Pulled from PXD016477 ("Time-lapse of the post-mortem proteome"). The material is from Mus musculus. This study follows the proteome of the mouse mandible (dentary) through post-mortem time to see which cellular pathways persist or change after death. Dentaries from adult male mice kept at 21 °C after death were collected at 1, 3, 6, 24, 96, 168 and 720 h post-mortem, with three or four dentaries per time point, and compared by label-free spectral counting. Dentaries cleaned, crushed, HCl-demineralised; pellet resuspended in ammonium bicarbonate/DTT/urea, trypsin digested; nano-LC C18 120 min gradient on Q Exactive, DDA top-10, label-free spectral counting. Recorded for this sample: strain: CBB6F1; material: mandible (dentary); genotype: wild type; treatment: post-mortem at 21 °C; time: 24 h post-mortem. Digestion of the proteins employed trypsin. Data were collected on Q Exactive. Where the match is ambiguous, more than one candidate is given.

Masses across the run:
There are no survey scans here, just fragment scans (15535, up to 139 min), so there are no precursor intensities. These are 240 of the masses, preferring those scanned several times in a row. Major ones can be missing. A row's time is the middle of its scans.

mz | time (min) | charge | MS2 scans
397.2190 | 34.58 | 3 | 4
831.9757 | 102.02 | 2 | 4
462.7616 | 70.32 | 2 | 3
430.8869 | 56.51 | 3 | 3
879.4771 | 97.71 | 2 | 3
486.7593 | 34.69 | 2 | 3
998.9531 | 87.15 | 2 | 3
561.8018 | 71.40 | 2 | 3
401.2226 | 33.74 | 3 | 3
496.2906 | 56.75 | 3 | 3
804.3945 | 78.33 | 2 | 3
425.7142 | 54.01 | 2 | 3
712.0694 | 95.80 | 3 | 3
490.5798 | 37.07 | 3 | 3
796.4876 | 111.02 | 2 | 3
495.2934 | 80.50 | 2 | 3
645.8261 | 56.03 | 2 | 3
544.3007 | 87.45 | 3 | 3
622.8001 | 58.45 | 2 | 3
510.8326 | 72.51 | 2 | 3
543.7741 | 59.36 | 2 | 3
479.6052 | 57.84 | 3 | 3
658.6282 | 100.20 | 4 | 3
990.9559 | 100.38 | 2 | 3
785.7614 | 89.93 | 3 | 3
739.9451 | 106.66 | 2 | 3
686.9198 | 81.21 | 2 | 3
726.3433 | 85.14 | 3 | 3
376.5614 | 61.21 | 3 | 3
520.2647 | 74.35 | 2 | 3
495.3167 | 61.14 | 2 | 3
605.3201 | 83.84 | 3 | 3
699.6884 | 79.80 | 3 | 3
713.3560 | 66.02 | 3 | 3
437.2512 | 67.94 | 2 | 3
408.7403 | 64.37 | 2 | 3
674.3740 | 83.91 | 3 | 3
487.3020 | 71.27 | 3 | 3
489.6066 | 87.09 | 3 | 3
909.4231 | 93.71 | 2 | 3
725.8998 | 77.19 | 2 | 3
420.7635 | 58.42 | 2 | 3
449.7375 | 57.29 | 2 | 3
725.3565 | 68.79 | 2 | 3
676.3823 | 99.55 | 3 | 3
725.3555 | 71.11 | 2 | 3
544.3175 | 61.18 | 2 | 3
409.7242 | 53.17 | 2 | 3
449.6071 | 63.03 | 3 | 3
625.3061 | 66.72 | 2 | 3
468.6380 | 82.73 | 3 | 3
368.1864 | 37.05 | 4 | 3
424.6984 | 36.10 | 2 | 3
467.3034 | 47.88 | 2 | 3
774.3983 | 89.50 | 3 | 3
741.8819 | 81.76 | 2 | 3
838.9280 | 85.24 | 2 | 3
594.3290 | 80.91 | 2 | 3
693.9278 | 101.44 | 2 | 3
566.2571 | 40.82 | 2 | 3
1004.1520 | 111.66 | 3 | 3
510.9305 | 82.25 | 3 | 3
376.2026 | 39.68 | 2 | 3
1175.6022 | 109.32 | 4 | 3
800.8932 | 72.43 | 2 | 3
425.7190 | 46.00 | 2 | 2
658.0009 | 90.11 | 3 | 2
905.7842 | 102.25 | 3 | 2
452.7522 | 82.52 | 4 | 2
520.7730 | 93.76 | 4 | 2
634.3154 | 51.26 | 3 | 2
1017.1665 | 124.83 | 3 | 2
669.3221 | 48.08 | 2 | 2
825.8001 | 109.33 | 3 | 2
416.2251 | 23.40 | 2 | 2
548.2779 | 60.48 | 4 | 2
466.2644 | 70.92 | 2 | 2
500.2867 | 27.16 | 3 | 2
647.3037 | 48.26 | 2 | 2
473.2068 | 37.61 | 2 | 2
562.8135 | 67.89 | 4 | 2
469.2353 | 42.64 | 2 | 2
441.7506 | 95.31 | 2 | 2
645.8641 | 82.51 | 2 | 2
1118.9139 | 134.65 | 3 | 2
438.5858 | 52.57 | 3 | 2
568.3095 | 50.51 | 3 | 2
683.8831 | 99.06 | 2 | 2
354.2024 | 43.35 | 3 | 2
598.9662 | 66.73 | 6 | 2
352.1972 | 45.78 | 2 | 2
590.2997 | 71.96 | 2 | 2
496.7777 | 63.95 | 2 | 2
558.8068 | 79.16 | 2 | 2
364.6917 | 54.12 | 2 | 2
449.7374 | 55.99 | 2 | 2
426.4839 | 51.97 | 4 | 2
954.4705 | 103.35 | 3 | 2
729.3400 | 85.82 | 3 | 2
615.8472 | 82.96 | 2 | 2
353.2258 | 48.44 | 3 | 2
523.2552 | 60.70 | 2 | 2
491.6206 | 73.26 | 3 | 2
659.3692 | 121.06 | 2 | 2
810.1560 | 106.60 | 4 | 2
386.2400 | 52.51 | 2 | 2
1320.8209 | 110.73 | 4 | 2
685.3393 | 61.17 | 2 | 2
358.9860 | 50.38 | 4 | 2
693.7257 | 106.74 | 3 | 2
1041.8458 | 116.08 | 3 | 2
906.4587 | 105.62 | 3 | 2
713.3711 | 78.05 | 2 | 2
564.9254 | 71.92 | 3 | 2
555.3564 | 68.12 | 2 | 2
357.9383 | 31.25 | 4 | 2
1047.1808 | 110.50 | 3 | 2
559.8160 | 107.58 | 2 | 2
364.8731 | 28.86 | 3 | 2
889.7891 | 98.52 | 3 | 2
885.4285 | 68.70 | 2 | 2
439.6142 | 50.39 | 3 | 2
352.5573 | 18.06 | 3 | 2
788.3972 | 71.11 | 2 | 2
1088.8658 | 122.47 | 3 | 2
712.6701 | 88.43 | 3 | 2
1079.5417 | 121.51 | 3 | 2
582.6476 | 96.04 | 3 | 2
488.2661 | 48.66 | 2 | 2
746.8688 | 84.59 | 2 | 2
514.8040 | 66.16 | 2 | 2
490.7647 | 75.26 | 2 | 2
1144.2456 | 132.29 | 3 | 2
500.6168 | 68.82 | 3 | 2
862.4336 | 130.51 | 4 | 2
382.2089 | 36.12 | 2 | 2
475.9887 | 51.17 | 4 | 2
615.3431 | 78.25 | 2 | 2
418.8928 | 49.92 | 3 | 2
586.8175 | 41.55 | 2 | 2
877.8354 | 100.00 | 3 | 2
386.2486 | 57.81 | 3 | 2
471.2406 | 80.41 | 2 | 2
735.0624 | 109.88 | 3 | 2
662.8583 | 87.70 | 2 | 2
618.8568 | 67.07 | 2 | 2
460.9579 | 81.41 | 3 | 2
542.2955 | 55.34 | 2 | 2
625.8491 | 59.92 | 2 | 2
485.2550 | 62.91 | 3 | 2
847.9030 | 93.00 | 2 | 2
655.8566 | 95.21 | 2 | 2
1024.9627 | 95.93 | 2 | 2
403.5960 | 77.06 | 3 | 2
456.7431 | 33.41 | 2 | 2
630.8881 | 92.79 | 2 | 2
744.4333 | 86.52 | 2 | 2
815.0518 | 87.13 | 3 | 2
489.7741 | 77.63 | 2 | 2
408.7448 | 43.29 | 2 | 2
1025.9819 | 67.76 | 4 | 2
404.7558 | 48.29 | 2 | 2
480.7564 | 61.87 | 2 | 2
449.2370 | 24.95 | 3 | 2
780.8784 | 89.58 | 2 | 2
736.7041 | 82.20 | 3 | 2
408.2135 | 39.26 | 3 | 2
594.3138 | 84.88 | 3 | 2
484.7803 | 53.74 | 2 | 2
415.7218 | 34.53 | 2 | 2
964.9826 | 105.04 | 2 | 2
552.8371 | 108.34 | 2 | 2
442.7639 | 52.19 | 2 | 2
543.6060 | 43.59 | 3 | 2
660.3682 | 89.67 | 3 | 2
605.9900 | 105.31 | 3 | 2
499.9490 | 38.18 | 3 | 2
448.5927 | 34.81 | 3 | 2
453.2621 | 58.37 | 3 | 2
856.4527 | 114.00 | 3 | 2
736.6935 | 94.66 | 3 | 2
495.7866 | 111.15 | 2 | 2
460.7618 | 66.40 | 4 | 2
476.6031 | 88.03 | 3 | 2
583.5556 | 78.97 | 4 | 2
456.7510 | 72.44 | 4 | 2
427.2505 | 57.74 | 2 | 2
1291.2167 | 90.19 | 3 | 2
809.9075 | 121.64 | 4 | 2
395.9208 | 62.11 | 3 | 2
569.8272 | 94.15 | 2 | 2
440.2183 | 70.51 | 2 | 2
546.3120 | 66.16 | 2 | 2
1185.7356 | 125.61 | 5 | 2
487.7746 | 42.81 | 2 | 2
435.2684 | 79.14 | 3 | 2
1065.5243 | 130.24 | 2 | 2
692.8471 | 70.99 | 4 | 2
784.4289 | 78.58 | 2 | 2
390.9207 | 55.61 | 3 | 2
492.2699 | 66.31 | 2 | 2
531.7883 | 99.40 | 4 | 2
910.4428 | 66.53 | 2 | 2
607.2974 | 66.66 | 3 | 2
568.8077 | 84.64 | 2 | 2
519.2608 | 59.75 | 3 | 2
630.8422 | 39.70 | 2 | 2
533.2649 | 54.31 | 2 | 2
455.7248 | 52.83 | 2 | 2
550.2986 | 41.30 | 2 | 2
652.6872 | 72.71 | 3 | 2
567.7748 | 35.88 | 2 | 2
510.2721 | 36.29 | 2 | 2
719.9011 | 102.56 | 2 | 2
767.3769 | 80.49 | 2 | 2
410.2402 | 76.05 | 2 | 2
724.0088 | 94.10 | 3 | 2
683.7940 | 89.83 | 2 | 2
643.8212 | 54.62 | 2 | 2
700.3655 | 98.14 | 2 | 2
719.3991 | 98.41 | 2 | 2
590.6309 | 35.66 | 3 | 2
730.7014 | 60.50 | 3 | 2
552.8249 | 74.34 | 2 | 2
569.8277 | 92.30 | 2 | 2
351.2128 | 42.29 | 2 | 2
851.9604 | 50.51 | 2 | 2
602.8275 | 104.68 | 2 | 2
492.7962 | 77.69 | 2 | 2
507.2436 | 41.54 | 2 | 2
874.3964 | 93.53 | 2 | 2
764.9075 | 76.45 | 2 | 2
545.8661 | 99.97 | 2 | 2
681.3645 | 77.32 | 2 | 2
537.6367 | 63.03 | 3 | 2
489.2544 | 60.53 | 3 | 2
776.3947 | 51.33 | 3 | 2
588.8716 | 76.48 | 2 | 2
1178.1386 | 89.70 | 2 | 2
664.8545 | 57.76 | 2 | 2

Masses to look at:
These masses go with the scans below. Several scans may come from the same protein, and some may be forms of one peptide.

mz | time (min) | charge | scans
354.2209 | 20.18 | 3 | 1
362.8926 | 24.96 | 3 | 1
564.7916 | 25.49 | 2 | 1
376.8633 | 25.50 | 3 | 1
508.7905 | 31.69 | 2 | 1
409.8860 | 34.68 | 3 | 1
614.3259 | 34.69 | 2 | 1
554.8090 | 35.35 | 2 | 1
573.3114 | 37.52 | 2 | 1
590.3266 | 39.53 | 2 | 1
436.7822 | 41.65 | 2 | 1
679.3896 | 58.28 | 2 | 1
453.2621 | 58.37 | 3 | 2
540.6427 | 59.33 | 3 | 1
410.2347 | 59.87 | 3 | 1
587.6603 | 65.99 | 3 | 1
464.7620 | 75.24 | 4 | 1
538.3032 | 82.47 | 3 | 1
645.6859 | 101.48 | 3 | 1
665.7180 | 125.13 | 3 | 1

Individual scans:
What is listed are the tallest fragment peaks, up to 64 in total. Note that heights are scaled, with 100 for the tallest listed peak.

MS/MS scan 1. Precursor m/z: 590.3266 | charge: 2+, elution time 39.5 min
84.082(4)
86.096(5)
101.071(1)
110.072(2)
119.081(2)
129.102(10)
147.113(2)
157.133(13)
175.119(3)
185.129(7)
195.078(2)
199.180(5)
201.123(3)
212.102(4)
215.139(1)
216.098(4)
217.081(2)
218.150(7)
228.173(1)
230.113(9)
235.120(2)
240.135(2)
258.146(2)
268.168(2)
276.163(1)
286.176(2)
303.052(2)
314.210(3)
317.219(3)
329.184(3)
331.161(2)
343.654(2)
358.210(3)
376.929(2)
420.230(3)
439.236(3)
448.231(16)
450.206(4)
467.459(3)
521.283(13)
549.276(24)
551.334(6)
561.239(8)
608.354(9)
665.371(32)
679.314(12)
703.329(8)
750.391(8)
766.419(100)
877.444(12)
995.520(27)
Candidates:
1. ALTQTGGPHVKA - 99%
Protein: Filamin-A (Flna, Q8BTM8)
Assigned peaks:
- 84.082: K-NH3 immonium
- 86.096: L/I immonium
- 101.071: Q immonium
- 110.072: H immonium
- 157.133: a2
- 185.129: b2
- 201.123: y2-NH3
- 212.102: internal GGP
- 215.139: internal LT
- 216.098: internal TGG
- 218.150: y2
- 228.173: internal VK
- 230.113: internal TQ
- 235.120: internal PH
- 268.168: b3-H2O
- 286.176: b3
- 317.219: y3
- 331.161: internal TQT
- 439.236: y9-NH3^2
- 551.334: y5
- 608.354: y6
- 665.371: y7
- 766.419: y8
- 877.444: y9-NH3
- 995.520: y10

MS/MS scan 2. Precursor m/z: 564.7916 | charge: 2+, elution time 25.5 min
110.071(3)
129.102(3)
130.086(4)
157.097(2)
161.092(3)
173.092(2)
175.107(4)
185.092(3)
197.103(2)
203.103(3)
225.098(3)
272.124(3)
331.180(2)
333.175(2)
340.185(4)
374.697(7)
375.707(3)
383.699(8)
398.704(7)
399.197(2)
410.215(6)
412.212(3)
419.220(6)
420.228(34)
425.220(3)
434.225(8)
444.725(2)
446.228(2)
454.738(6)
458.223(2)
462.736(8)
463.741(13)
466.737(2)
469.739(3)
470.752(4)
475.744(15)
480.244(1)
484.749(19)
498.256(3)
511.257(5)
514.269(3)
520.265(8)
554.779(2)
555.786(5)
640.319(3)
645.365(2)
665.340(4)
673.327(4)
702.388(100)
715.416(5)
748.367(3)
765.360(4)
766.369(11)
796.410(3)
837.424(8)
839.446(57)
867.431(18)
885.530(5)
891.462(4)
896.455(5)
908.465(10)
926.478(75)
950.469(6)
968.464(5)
Candidates:
1. TTSHGRVGATAA - 99%
Protein: Histone H2A.V (H2az2, Q3THW5) (or a close relative)
Assigned peaks:
- 110.071: H immonium
- 129.102: internal VG-CO
- 157.097: internal VG
- 161.092: y2
- 173.092: internal AT
- 175.107: a2
- 185.092: b2-H2O
- 197.103: internal SH-CO
- 203.103: b2
- 225.098: internal SH
- 272.124: b3-H2O
- 333.175: y4
- 398.704: b8^2
- 420.228: y9^2
- 425.220: b9-H2O^2
- 434.225: b9^2
- 454.738: y10-H2O^2
- 463.741: y10^2
- 475.744: b10-H2O^2
- 484.749: b10^2
- 511.257: b11-H2O^2
- 514.269: y11^2
- 520.265: b11^2
- 555.786: precursor-H2O^2
- 640.319: b6
- 645.365: y7
- 702.388: y8
- 796.410: b8
- 839.446: y9
- 867.431: b9
- 908.465: y10-H2O
- 926.478: y10
- 950.469: b10-H2O

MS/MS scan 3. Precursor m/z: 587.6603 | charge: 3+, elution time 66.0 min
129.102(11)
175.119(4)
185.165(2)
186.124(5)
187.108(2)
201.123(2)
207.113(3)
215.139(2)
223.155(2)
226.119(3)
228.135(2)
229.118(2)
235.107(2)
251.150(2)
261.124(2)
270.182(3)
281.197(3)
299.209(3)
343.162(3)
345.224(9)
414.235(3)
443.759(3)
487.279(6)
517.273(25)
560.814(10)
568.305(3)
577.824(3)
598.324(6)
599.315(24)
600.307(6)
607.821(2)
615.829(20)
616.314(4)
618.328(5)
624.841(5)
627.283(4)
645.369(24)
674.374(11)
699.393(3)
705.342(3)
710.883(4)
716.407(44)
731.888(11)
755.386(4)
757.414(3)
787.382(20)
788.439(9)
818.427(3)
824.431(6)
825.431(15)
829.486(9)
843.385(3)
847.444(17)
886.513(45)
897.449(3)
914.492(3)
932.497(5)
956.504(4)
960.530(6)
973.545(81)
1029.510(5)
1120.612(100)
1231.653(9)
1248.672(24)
Candidates:
1. GKLDVQFSGLAKGDAVR - 99%
Protein: Filamin-A (Flna, Q8BTM8)
Assigned peaks:
- 175.119: y1
- 186.124: b2
- 201.123: internal LD-CO
- 207.113: internal FS-CO
- 228.135: internal VQ
- 229.118: internal LD
- 235.107: internal FS
- 281.197: b3-H2O
- 299.209: b3
- 343.162: internal DVQ
- 345.224: y3
- 414.235: b4
- 443.759: y9^2
- 487.279: y10^2
- 517.273: y5
- 560.814: y11^2
- 615.829: y12-H2O^2
- 624.841: y12^2
- 645.369: y6
- 674.374: y13^2
- 716.407: y7
- 731.888: y14^2
- 788.439: b7
- 829.486: y8
- 886.513: y9
- 973.545: y10
- 1120.612: y11
- 1231.653: y12-NH3
- 1248.672: y12

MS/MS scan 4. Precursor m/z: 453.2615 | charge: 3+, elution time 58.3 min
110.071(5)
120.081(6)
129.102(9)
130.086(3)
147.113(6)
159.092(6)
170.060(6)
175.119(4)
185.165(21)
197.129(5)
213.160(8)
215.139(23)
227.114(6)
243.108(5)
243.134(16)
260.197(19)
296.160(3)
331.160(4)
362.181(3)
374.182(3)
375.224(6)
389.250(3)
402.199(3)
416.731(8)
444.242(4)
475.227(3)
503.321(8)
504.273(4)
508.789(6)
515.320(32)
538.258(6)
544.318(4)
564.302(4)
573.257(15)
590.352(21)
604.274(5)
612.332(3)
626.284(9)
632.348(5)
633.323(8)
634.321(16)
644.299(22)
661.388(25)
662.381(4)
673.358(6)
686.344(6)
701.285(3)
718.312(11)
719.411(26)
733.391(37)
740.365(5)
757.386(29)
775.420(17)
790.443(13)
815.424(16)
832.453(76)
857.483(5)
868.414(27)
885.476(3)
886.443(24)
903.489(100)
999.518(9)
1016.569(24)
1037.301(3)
Candidates:
1. VLELAGNASKDLK - 99%
Protein: Histone H2A.V (H2az2, Q3THW5) (or a close relative)
Assigned peaks:
- 129.102: y1-H2O
- 130.086: y1-NH3
- 147.113: y1
- 185.165: a2
- 213.160: b2
- 215.139: internal LE-CO
- 243.108: internal AGN
- 243.134: internal LE
- 260.197: y2
- 331.160: internal SKD
- 375.224: y3
- 402.199: internal ASKD
- 416.731: y8^2
- 503.321: y4
- 508.789: y10^2
- 564.302: y11-H2O^2
- 590.352: y5
- 661.388: y6
- 815.424: y8-NH3
- 832.453: y8
- 885.476: y9-H2O
- 903.489: y9
- 1016.569: y10

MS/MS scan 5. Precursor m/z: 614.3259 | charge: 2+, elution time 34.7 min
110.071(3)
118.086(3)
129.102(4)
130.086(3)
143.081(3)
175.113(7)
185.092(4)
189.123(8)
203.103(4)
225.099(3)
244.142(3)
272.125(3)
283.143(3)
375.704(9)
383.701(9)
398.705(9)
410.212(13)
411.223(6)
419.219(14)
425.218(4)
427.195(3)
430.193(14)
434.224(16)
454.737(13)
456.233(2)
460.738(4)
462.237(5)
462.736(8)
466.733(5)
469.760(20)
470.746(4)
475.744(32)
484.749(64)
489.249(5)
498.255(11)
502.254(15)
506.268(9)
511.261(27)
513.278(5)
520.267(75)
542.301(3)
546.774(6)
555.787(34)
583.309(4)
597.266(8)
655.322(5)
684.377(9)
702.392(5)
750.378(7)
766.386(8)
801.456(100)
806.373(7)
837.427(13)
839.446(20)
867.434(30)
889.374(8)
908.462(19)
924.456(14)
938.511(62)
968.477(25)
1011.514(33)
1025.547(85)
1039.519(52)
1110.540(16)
Compared with scan 2, the neutral mass is about 99.07 Da heavier. Shared peaks include that scan's b2, b8^2, b9, b9^2, b10^2 and b11^2. Moved by the same mass, divided by the ion's charge: scan 2's y8 to 801.456 (y9 here), y9 to 938.511 (y10 here), y9^2 to 469.760 (y10^2 here), y10 to 1025.547 (y11 here), y10^2 to 513.278 (y11^2 here).
Candidates:
1. TTSHGRVGATAAV - 99%
Protein: Histone H2A.V (H2az2, Q3THW5) (or a close relative)
Assigned peaks:
- 110.071: H immonium
- 118.086: y1
- 143.081: internal AA
- 185.092: b2-H2O
- 189.123: y2
- 203.103: b2
- 225.099: internal SH
- 272.125: b3-H2O
- 398.705: b8^2
- 425.218: b9-H2O^2
- 427.195: b4
- 434.224: b9^2
- 469.760: y10^2
- 475.744: b10-H2O^2
- 484.749: b10^2
- 511.261: b11-H2O^2
- 513.278: y11^2
- 520.267: b11^2
- 546.774: b12-H2O^2
- 555.787: b12^2
- 801.456: y9
- 839.446: a9
- 867.434: b9
- 938.511: y10
- 968.477: b10
- 1025.547: y11
- 1039.519: b11

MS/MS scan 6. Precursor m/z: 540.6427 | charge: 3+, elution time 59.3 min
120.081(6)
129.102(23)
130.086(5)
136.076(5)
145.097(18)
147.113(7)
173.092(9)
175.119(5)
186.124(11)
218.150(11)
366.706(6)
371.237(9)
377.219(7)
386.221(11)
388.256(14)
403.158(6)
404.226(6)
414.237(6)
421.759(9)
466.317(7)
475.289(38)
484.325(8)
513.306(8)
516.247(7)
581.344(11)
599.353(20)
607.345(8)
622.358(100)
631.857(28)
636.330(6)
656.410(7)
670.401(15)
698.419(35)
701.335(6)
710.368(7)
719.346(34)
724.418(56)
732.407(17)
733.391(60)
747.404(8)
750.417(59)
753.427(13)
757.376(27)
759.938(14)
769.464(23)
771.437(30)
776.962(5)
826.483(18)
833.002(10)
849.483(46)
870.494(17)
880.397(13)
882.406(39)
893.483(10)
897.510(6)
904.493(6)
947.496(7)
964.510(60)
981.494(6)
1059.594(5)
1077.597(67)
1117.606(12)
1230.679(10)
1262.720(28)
Candidates:
1. TAGKGKLDVQFSGLAK - 99%
Protein: Filamin-A (Flna, Q8BTM8)
Assigned peaks:
- 120.081: F immonium
- 129.102: y1-H2O
- 130.086: y1-NH3
- 145.097: a2
- 147.113: y1
- 173.092: b2
- 186.124: internal GK
- 218.150: y2
- 366.706: y7-H2O^2
- 377.219: b8-H2O^2
- 386.221: b8^2
- 388.256: y4
- 414.237: internal GKLD
- 475.289: y5
- 622.358: y6
- 631.857: y12^2
- 656.410: b7
- 724.418: y14^2
- 732.407: y7-H2O
- 733.391: y7-NH3
- 750.417: y7
- 753.427: b8-H2O
- 759.938: y15^2
- 771.437: b8
- 849.483: y8
- 964.510: y9
- 1059.594: y10-H2O
- 1077.597: y10
- 1262.720: y12

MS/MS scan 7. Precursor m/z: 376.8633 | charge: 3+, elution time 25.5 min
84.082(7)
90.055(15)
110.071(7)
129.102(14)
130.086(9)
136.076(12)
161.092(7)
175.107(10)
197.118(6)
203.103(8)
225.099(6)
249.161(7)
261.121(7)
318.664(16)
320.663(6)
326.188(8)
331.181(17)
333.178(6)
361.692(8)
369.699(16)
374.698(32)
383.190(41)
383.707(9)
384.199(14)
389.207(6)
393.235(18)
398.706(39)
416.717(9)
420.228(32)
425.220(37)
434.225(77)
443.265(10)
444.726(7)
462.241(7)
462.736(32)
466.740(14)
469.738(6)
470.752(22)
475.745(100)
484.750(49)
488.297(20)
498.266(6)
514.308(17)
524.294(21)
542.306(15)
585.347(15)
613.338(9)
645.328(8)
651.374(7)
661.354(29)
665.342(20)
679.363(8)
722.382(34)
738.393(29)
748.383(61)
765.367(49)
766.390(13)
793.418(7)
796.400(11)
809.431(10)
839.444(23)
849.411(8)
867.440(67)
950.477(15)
The same neutral mass as scan 2, in a different charge state and at about the same time. The peaks in common include that scan's b8^2, b9, b9^2, b10^2, y2, y4, y9 and y9^2.
Candidates:
1. TTSHGRVGATAA - 99%
Protein: Histone H2A.V (H2az2, Q3THW5) (or a close relative)
Assigned peaks:
- 90.055: y1
- 110.071: H immonium
- 161.092: y2
- 175.107: a2
- 203.103: b2
- 225.099: internal SH
- 320.663: b6^2
- 333.178: y4
- 398.706: b8^2
- 420.228: y9^2
- 425.220: b9-H2O^2
- 434.225: b9^2
- 475.745: b10-H2O^2
- 484.750: b10^2
- 796.400: b8
- 839.444: y9
- 867.440: b9
- 950.477: b10-H2O

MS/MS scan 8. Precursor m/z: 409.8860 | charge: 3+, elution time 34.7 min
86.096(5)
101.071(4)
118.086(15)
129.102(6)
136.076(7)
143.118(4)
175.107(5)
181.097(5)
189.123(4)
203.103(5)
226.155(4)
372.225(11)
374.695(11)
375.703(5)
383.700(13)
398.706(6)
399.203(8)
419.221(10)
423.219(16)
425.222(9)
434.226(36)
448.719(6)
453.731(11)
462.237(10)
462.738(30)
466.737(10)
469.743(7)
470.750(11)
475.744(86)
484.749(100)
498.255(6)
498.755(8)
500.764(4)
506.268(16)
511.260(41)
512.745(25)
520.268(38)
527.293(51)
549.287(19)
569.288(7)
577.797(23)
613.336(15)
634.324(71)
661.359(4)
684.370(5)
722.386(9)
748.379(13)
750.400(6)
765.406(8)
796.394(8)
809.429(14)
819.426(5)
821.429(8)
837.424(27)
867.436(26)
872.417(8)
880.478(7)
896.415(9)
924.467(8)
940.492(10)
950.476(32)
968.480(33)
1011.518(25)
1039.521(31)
The same neutral mass as scan 5, in a different charge state and at about the same time. Shared peaks include that scan's b9, b9^2, b10, b10^2, b11, b11^2, y1 and y2.
Candidates:
1. TTSHGRVGATAAV - 99%
Protein: Histone H2A.V (H2az2, Q3THW5) (or a close relative)
Assigned peaks:
- 118.086: y1
- 175.107: a2
- 189.123: y2
- 203.103: b2
- 398.706: b8^2
- 425.222: b9-H2O^2
- 434.226: b9^2
- 475.744: b10-H2O^2
- 484.749: b10^2
- 511.260: b11-H2O^2
- 520.268: b11^2
- 867.436: b9
- 940.492: a10
- 950.476: b10-H2O
- 968.480: b10
- 1039.521: b11

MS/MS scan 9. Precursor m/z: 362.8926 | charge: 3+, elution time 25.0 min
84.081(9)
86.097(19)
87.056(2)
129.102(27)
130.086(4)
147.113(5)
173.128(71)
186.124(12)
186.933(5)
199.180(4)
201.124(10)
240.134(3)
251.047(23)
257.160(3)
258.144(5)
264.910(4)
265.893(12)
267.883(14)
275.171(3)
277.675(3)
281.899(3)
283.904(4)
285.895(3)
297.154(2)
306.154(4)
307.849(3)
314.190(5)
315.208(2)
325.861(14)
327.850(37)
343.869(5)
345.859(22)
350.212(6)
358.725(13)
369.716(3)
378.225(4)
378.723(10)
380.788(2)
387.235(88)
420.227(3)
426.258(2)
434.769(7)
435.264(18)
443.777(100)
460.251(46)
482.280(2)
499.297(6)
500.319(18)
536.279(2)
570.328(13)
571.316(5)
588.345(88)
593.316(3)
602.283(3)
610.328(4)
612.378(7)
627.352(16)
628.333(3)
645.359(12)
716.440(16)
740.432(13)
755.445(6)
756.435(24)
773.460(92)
Candidates:
1. SLIGKKGQQK - 99%
Protein: Histone H2A.V (H2az2, Q3THW5) (or a close relative)
Assigned peaks:
- 84.081: K-NH3 immonium
- 86.097: L/I immonium
- 129.102: y1-H2O
- 130.086: y1-NH3
- 147.113: y1
- 173.128: a2
- 186.124: internal GK
- 201.124: b2
- 257.160: y2-H2O
- 258.144: y2-NH3
- 275.171: y2
- 350.212: y6-NH3^2
- 358.725: y6^2
- 378.723: y7-NH3^2
- 387.235: y7^2
- 435.264: y8-NH3^2
- 443.777: y8^2
- 460.251: y4
- 500.319: y9^2
- 571.316: y5-NH3
- 588.345: y5
- 716.440: y6
- 756.435: y7-NH3
- 773.460: y7

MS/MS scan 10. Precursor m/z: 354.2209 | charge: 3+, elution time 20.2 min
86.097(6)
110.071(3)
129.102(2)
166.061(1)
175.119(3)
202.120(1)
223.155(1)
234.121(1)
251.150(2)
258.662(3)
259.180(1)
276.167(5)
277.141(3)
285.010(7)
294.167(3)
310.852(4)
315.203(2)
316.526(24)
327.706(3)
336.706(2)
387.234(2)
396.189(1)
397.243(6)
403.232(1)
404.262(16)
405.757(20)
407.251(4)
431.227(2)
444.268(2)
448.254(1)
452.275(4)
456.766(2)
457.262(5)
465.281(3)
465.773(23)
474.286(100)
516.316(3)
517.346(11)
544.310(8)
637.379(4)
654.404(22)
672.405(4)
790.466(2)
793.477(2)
Candidates:
1. IHRHLKTR - 99%
Protein: Histone H2A.V (H2az2, Q3THW5)
Assigned peaks:
- 86.097: L/I immonium
- 110.071: H immonium
- 175.119: y1
- 223.155: a2
- 251.150: b2
- 276.167: y2
- 294.167: internal HR
- 316.526: y7^3
- 327.706: y5^2
- 387.234: y3-NH3
- 397.243: y6-NH3^2
- 404.262: y3
- 405.757: y6^2
- 407.251: b3
- 431.227: internal HRH
- 465.281: y7-H2O^2
- 465.773: y7-NH3^2
- 474.286: y7^2
- 516.316: a4
- 517.346: y4
- 544.310: b4
- 637.379: y5-NH3
- 654.404: y5
- 793.477: y6-NH3

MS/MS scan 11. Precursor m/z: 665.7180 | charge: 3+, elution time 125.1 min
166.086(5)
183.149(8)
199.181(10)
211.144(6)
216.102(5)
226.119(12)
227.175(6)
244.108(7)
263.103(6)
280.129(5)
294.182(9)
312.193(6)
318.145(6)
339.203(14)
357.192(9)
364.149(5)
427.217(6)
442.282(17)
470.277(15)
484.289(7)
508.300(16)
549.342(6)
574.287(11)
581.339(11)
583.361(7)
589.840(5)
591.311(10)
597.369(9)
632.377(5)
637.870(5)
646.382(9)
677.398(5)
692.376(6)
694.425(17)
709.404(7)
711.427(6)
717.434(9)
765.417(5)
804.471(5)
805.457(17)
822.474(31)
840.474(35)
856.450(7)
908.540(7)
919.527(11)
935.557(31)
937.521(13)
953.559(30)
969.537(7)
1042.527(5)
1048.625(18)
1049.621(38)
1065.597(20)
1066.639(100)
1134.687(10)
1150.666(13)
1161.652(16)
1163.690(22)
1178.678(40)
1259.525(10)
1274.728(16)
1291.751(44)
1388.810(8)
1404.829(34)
Candidates:
1. LLGWIQNKLPQLPITNF - 99%
Protein: Filamin-A (Flna, Q8BTM8)
Assigned peaks:
- 166.086: y1
- 183.149: internal LP-CO
- 199.181: a2
- 211.144: internal LP
- 226.119: internal PQ
- 227.175: b2
- 244.108: internal GW
- 263.103: y2-NH3
- 280.129: y2
- 294.182: internal PIT-H2O
- 312.193: internal PIT
- 339.203: internal LPQ
- 357.192: internal LGW
- 364.149: y3-NH3
- 442.282: a4
- 470.277: b4
- 484.289: internal IQNK
- 549.342: internal PQLPI
- 574.287: y5-NH3
- 583.361: b5
- 591.311: y5
- 637.870: b11-NH3^2
- 646.382: b11^2
- 711.427: b6
- 953.559: b8
- 1048.625: b9-H2O
- 1049.621: b9-NH3
- 1066.639: b9
- 1163.690: b10
- 1274.728: b11-NH3
- 1291.751: b11
- 1404.829: b12

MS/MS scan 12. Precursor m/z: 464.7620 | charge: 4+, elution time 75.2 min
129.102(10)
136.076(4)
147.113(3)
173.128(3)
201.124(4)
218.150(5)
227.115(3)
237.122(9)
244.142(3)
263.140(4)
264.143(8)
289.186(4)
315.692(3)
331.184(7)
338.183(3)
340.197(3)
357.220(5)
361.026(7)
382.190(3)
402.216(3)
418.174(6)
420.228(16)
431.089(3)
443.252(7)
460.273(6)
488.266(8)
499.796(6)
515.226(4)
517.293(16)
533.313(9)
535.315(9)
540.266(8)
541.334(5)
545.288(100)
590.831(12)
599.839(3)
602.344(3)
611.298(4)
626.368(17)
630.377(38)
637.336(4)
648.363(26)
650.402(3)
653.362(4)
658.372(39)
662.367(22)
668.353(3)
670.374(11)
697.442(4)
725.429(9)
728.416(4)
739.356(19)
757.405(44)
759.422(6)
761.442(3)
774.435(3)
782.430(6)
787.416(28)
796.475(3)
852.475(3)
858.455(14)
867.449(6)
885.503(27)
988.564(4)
Candidates:
1. SRLMGLEALKSHIMAAK - 99%
Protein: T-complex protein 1 subunit epsilon (Cct5, P80316)
Assigned peaks:
- 129.102: y1-H2O
- 147.113: y1
- 201.124: y2-NH3
- 218.150: y2
- 227.115: b2-NH3
- 244.142: b2
- 264.143: b5-H2O^2
- 289.186: y3
- 338.183: internal SHI
- 340.197: b3-NH3
- 382.190: internal HIM
- 402.216: y4-H2O
- 420.228: y4
- 443.252: y8^2
- 460.273: a4
- 488.266: b4
- 499.796: y9^2
- 517.293: a5
- 533.313: y5
- 535.315: y10^2
- 545.288: b5
- 590.831: y11-H2O^2
- 599.839: y11^2
- 630.377: a6
- 653.362: b12-H2O^2
- 658.372: b6
- 662.367: b12^2
- 670.374: y6
- 757.405: y7
- 759.422: a7
- 787.416: b7
- 858.455: b8
- 885.503: y8

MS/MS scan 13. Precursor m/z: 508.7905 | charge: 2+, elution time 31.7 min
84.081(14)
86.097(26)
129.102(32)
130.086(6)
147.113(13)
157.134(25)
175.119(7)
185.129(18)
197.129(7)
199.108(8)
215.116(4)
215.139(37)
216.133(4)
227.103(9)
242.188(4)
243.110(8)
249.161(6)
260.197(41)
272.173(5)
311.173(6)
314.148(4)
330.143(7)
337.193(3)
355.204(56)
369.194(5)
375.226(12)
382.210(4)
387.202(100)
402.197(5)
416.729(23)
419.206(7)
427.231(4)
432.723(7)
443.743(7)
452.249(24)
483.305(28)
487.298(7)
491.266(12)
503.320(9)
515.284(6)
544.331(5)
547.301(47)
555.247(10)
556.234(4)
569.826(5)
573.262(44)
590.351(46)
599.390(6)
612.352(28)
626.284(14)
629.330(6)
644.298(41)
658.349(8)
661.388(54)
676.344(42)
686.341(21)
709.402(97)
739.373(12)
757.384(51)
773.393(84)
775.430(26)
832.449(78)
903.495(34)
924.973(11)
Compared with scan 4, this peptide measures about 341.20 Da lighter. Recurring here: that scan's y2, y3, y4, y5, y6, y8, y8^2 and y9.
Candidates:
1. LAGNASKDLK - 99%
Protein: Histone H2A.V (H2az2, Q3THW5) (or a close relative)
Assigned peaks:
- 84.081: K-NH3 immonium
- 86.097: L/I immonium
- 129.102: y1-H2O
- 130.086: y1-NH3
- 147.113: y1
- 157.134: a2
- 185.129: b2
- 242.188: y2-H2O
- 243.110: internal AGN
- 260.197: y2
- 314.148: internal AGNA
- 330.143: internal GNAS
- 375.226: y3
- 402.197: internal ASKD
- 416.729: y8^2
- 427.231: b5
- 452.249: y9^2
- 503.320: y4
- 590.351: y5
- 661.388: y6
- 739.373: b8-H2O
- 757.384: b8
- 775.430: y7
- 832.449: y8
- 903.495: y9

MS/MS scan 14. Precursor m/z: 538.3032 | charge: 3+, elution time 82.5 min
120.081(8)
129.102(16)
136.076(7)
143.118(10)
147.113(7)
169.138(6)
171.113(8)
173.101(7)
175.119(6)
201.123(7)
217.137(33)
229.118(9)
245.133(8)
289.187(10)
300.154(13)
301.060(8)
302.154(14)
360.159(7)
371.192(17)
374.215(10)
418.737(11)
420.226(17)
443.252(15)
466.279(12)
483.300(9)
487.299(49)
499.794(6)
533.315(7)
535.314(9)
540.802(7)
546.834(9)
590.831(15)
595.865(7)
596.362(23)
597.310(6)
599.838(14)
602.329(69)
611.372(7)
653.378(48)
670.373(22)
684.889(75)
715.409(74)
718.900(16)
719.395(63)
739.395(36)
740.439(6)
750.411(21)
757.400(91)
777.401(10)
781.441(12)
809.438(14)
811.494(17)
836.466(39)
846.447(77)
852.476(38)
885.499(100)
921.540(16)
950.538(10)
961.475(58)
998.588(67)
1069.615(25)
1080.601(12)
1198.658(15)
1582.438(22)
Against scan 12, this peptide measures about 243.13 Da lighter. Recurring here: that scan's y5, y6, y7, y8, y8^2, y9^2, y10^2 and y11^2. Moved by the same mass, divided by the ion's charge: that scan's b4 to 245.133 (b2 here), b5 to 302.154 (b3 here), b12^2 to 540.802 (b10^2 here).
Candidates:
1. LMGLEALKSHIMAAK - 99%
Protein: T-complex protein 1 subunit epsilon (Cct5, P80316)
Assigned peaks:
- 129.102: y1-H2O
- 143.118: internal GL-CO
- 147.113: y1
- 171.113: internal GL
- 201.123: y2-NH3
- 217.137: a2
- 245.133: b2
- 289.187: y3
- 300.154: internal GLE
- 302.154: b3
- 371.192: internal GLEA
- 420.226: y4
- 443.252: y8^2
- 466.279: internal LKSH
- 499.794: y9^2
- 533.315: y5
- 535.314: y10^2
- 540.802: b10^2
- 590.831: y11-H2O^2
- 597.310: b6-H2O
- 599.838: y11^2
- 670.373: y6
- 684.889: y13^2
- 739.395: y7-H2O
- 750.411: y14^2
- 757.400: y7
- 885.499: y8
- 998.588: y9
- 1069.615: y10
- 1080.601: b10
- 1198.658: y11

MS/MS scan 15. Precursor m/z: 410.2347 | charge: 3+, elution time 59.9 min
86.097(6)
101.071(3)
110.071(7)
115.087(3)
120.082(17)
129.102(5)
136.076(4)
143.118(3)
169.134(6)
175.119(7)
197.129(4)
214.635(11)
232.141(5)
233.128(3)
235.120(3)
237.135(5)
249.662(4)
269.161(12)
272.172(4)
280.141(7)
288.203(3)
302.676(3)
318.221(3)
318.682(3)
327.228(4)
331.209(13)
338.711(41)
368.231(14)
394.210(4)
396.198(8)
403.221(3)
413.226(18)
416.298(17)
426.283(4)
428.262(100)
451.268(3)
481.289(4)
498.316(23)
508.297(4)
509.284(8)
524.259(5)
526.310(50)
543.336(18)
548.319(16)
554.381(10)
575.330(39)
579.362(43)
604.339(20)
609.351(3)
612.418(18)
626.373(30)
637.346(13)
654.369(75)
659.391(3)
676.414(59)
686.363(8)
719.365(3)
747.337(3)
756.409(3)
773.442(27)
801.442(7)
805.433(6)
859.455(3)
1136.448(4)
Candidates:
1. QRAGLQFPVGR - 99%
Protein: Histone H2A.V (H2az2, Q3THW5) (or a close relative)
Assigned peaks:
- 86.097: L/I immonium
- 101.071: a1
- 120.082: F immonium
- 169.134: internal PV-CO
- 175.119: y1
- 197.129: internal PV
- 214.635: y4^2
- 232.141: y2
- 318.682: b6-H2O^2
- 331.209: y3
- 396.198: b4-NH3
- 413.226: b4
- 428.262: y4
- 498.316: a5
- 508.297: b5-H2O
- 509.284: b5-NH3
- 526.310: b5
- 575.330: y5
- 626.373: a6
- 637.346: b6-NH3
- 654.369: b6
- 686.363: y6-NH3
- 773.442: a7
- 801.442: b7

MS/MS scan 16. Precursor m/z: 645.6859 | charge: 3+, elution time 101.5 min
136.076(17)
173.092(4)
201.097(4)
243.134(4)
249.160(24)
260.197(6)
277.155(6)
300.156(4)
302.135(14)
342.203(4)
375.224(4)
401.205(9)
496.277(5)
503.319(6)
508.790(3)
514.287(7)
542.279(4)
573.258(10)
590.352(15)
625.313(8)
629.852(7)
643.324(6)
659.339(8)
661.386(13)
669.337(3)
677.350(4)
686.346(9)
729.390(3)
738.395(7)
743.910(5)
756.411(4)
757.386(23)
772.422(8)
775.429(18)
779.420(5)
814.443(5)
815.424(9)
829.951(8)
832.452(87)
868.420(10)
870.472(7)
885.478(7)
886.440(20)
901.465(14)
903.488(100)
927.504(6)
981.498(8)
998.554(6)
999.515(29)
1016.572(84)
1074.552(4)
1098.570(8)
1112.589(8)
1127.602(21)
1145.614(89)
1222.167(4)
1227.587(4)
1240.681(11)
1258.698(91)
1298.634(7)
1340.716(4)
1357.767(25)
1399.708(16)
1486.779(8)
Compared with scan 4, the neutral mass is about 577.27 Da heavier. The peaks in common include scan 4's y3, y4, y5, y6, y8, y9, y10 and y10^2.
Candidates:
1. YLTAEVLELAGNASKDLK - 99%
Protein: Histone H2A.V (H2az2, Q3THW5) (or a close relative)
Assigned peaks:
- 136.076: Y immonium
- 173.092: internal TA
- 243.134: internal LE
- 249.160: a2
- 260.197: y2
- 277.155: b2
- 300.156: internal AEV
- 302.135: internal TAE
- 342.203: internal EVL
- 375.224: y3
- 401.205: internal TAEV
- 503.319: y4
- 508.790: y10^2
- 590.352: y5
- 629.852: y12^2
- 659.339: b6-H2O
- 661.386: y6
- 677.350: b6
- 743.910: y14^2
- 772.422: b7-H2O
- 775.429: y7
- 779.420: y15^2
- 814.443: y8-H2O
- 815.424: y8-NH3
- 829.951: y16^2
- 832.452: y8
- 885.478: y9-H2O
- 901.465: b8-H2O
- 903.488: y9
- 998.554: y10-H2O
- 1016.572: y10
- 1127.602: y11-H2O
- 1145.614: y11
- 1240.681: y12-H2O
- 1258.698: y12
- 1357.767: y13

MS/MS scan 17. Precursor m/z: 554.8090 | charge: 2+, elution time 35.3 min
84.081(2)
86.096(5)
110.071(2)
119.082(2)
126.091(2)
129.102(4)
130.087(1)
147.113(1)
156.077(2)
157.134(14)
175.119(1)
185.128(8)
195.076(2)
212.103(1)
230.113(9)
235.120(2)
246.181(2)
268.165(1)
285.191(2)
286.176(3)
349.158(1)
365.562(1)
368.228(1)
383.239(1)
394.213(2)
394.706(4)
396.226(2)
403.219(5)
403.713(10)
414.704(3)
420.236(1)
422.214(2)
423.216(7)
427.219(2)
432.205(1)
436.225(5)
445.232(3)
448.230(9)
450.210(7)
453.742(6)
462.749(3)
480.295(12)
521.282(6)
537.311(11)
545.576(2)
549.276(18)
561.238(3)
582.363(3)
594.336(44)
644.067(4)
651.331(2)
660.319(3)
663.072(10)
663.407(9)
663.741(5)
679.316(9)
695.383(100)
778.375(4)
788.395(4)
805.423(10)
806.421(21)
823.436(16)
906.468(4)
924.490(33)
Relative to scan 1, the neutral mass is about 71.04 Da lighter. The peaks in common include scan 1's b2 and b3. Shifted by that mass: scan 1's y2 to 147.113 (y1 here), y3 to 246.181 (y2 here), y5 to 480.295 (y4 here), y6 to 537.311 (y5 here), y7 to 594.336 (y6 here).
Candidates:
1. ALTQTGGPHVK - 99%
Protein: Filamin-A (Flna, Q8BTM8)
Assigned peaks:
- 84.081: K-NH3 immonium
- 86.096: L/I immonium
- 110.071: H immonium
- 129.102: y1-H2O
- 130.087: y1-NH3
- 147.113: y1
- 157.134: a2
- 185.128: b2
- 212.103: internal GGP
- 230.113: internal TQ
- 235.120: internal PH
- 246.181: y2
- 268.165: b3-H2O
- 286.176: b3
- 383.239: y3
- 396.226: b4-H2O
- 403.219: y8-H2O^2
- 403.713: y8-NH3^2
- 423.216: b9-H2O^2
- 453.742: y9-H2O^2
- 462.749: y9^2
- 480.295: y4
- 537.311: y5
- 594.336: y6
- 695.383: y7
- 806.421: y8-NH3
- 823.436: y8
- 924.490: y9

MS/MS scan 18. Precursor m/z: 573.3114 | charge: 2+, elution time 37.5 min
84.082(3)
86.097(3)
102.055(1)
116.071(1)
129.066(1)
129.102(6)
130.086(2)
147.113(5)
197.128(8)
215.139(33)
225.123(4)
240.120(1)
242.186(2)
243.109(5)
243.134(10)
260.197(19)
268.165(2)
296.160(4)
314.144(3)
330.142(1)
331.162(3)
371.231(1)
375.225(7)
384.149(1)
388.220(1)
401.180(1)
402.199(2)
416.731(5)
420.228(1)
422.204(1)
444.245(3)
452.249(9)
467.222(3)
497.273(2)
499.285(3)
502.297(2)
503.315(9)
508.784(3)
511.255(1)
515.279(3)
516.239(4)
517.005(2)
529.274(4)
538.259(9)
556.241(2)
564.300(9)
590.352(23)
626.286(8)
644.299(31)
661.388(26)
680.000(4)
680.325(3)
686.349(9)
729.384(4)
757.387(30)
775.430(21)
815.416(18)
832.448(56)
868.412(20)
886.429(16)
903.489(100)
Compared with scan 13, this peptide measures about 129.04 Da heavier. Shared peaks include that scan's y4, y5, y6, y7, y8, y8^2, y9 and y9^2. Shifted by that mass: that scan's b8 to 886.429 (b9 here).
Candidates:
1. ELAGNASKDLK - 99%
Protein: Histone H2A.V (H2az2, Q3THW5) (or a close relative)
Assigned peaks:
- 84.082: K-NH3 immonium
- 86.097: L/I immonium
- 102.055: a1
- 129.066: internal AG
- 129.102: y1-H2O
- 130.086: y1-NH3
- 147.113: y1
- 215.139: a2
- 225.123: b2-H2O
- 242.186: y2-H2O
- 243.109: internal AGN
- 243.134: b2
- 260.197: y2
- 296.160: b3-H2O
- 314.144: internal AGNA
- 330.142: internal GNAS
- 331.162: internal SKD
- 375.225: y3
- 388.220: y7^2
- 402.199: internal ASKD
- 416.731: y8^2
- 444.245: internal SKDL
- 452.249: y9^2
- 467.222: b5-H2O
- 503.315: y4
- 508.784: y10^2
- 538.259: b6-H2O
- 564.300: precursor-H2O^2
- 590.352: y5
- 626.286: b7-NH3
- 661.388: y6
- 775.430: y7
- 815.416: y8-NH3
- 832.448: y8
- 868.412: b9-H2O
- 886.429: b9
- 903.489: y9

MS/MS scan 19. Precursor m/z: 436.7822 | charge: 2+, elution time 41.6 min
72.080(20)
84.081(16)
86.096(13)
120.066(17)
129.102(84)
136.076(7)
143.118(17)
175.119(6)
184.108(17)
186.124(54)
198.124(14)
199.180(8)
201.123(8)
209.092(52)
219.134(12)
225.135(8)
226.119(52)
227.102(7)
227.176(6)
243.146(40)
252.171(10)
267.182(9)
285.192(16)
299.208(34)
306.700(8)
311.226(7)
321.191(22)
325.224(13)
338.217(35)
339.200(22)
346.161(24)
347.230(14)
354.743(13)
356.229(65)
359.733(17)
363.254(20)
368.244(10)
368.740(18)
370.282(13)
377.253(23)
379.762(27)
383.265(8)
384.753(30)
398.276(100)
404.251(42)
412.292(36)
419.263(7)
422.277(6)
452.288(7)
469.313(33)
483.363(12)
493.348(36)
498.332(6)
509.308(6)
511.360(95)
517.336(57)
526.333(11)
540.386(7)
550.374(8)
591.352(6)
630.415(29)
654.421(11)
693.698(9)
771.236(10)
Candidates:
1. VAKGLGLSK - 85%
Protein: Filamin-A (Flna, Q8BTM8)
Assigned peaks:
- 72.080: V immonium
- 84.081: K-NH3 immonium
- 86.096: L/I immonium
- 129.102: y1-H2O
- 143.118: a2
- 299.208: b3
- 338.217: b4-H2O
- 339.200: b4-NH3
- 347.230: y3
- 356.229: b4
- 404.251: y4
- 452.288: b5-NH3
- 469.313: b5
- 509.308: b6-NH3
- 517.336: y5
- 526.333: b6

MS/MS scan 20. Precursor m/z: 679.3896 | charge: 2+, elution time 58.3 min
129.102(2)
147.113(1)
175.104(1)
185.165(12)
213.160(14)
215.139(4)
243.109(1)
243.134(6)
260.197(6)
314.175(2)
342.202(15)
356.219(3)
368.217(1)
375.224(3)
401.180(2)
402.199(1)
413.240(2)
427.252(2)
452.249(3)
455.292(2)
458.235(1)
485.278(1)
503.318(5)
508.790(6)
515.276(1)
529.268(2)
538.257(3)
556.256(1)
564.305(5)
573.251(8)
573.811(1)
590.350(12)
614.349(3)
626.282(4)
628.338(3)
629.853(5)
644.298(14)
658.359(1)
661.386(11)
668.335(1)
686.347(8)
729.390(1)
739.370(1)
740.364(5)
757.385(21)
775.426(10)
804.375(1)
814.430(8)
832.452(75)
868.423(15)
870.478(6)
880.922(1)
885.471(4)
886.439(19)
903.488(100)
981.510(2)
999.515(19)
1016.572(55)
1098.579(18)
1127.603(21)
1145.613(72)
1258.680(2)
Same neutral mass as scan 4, in a different charge state and at about the same time. Shared peaks include scan 4's y3, y4, y5, y6, y8, y9, y10 and y10^2.
Candidates:
1. VLELAGNASKDLK - 99%
Protein: Histone H2A.V (H2az2, Q3THW5) (or a close relative)
Assigned peaks:
- 129.102: y1-H2O
- 147.113: y1
- 185.165: a2
- 213.160: b2
- 215.139: internal LE-CO
- 243.109: internal AGN
- 243.134: internal LE
- 260.197: y2
- 342.202: b3
- 356.219: internal LEL
- 375.224: y3
- 402.199: internal ASKD
- 427.252: internal LELA
- 452.249: y9^2
- 503.318: y4
- 508.790: y10^2
- 564.305: y11-H2O^2
- 590.350: y5
- 629.853: y12^2
- 661.386: y6
- 775.426: y7
- 832.452: y8
- 885.471: y9-H2O
- 903.488: y9
- 1016.572: y10
- 1098.579: b11
- 1127.603: y11-H2O
- 1145.613: y11

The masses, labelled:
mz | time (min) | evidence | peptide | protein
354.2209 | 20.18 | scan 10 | IHRHLKTR | H2az2
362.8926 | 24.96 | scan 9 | SLIGKKGQQK | H2az2 (or a close relative)
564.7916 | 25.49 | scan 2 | TTSHGRVGATAA | H2az2 (or a close relative)
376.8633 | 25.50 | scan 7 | TTSHGRVGATAA | H2az2 (or a close relative)
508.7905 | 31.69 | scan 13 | LAGNASKDLK | H2az2 (or a close relative)
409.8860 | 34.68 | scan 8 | TTSHGRVGATAAV | H2az2 (or a close relative)
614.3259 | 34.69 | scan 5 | TTSHGRVGATAAV | H2az2 (or a close relative)
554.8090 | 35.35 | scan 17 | ALTQTGGPHVK | Flna
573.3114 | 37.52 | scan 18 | ELAGNASKDLK | H2az2 (or a close relative)
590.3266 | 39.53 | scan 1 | ALTQTGGPHVKA | Flna
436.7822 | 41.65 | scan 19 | VAKGLGLSK | Flna
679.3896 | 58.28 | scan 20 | VLELAGNASKDLK | H2az2 (or a close relative)
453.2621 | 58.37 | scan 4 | VLELAGNASKDLK | H2az2 (or a close relative)
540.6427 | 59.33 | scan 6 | TAGKGKLDVQFSGLAK | Flna
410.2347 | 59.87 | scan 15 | QRAGLQFPVGR | H2az2 (or a close relative)
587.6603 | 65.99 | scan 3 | GKLDVQFSGLAKGDAVR | Flna
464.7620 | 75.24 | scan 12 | SRLMGLEALKSHIMAAK | Cct5
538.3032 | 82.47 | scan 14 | LMGLEALKSHIMAAK | Cct5
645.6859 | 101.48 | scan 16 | YLTAEVLELAGNASKDLK | H2az2 (or a close relative)
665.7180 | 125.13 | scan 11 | LLGWIQNKLPQLPITNF | Flna

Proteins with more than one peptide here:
- Scans 1, 3, 6, 11, 17 and 19: 6 peptides of Filamin-A (Flna, Q8BTM8). These scans cover residues 172-188, 901-921, 1284-1295 and 2561-2569 of its 2647 residues.
- Scans 2, 4, 5, 7, 8, 9, 10, 13, 15, 16, 18 and 20: 9 peptides of Histone H2A.V (H2az2, Q3THW5). These scans cover residues 22-53, 61-78 and 117-126 of its 128 residues. 8 of the peptides could also come from a close relative.
- Scans 12 and 14: 2 peptides of T-complex protein 1 subunit epsilon (Cct5, P80316). These scans cover residues 26-42 of its 541 residues.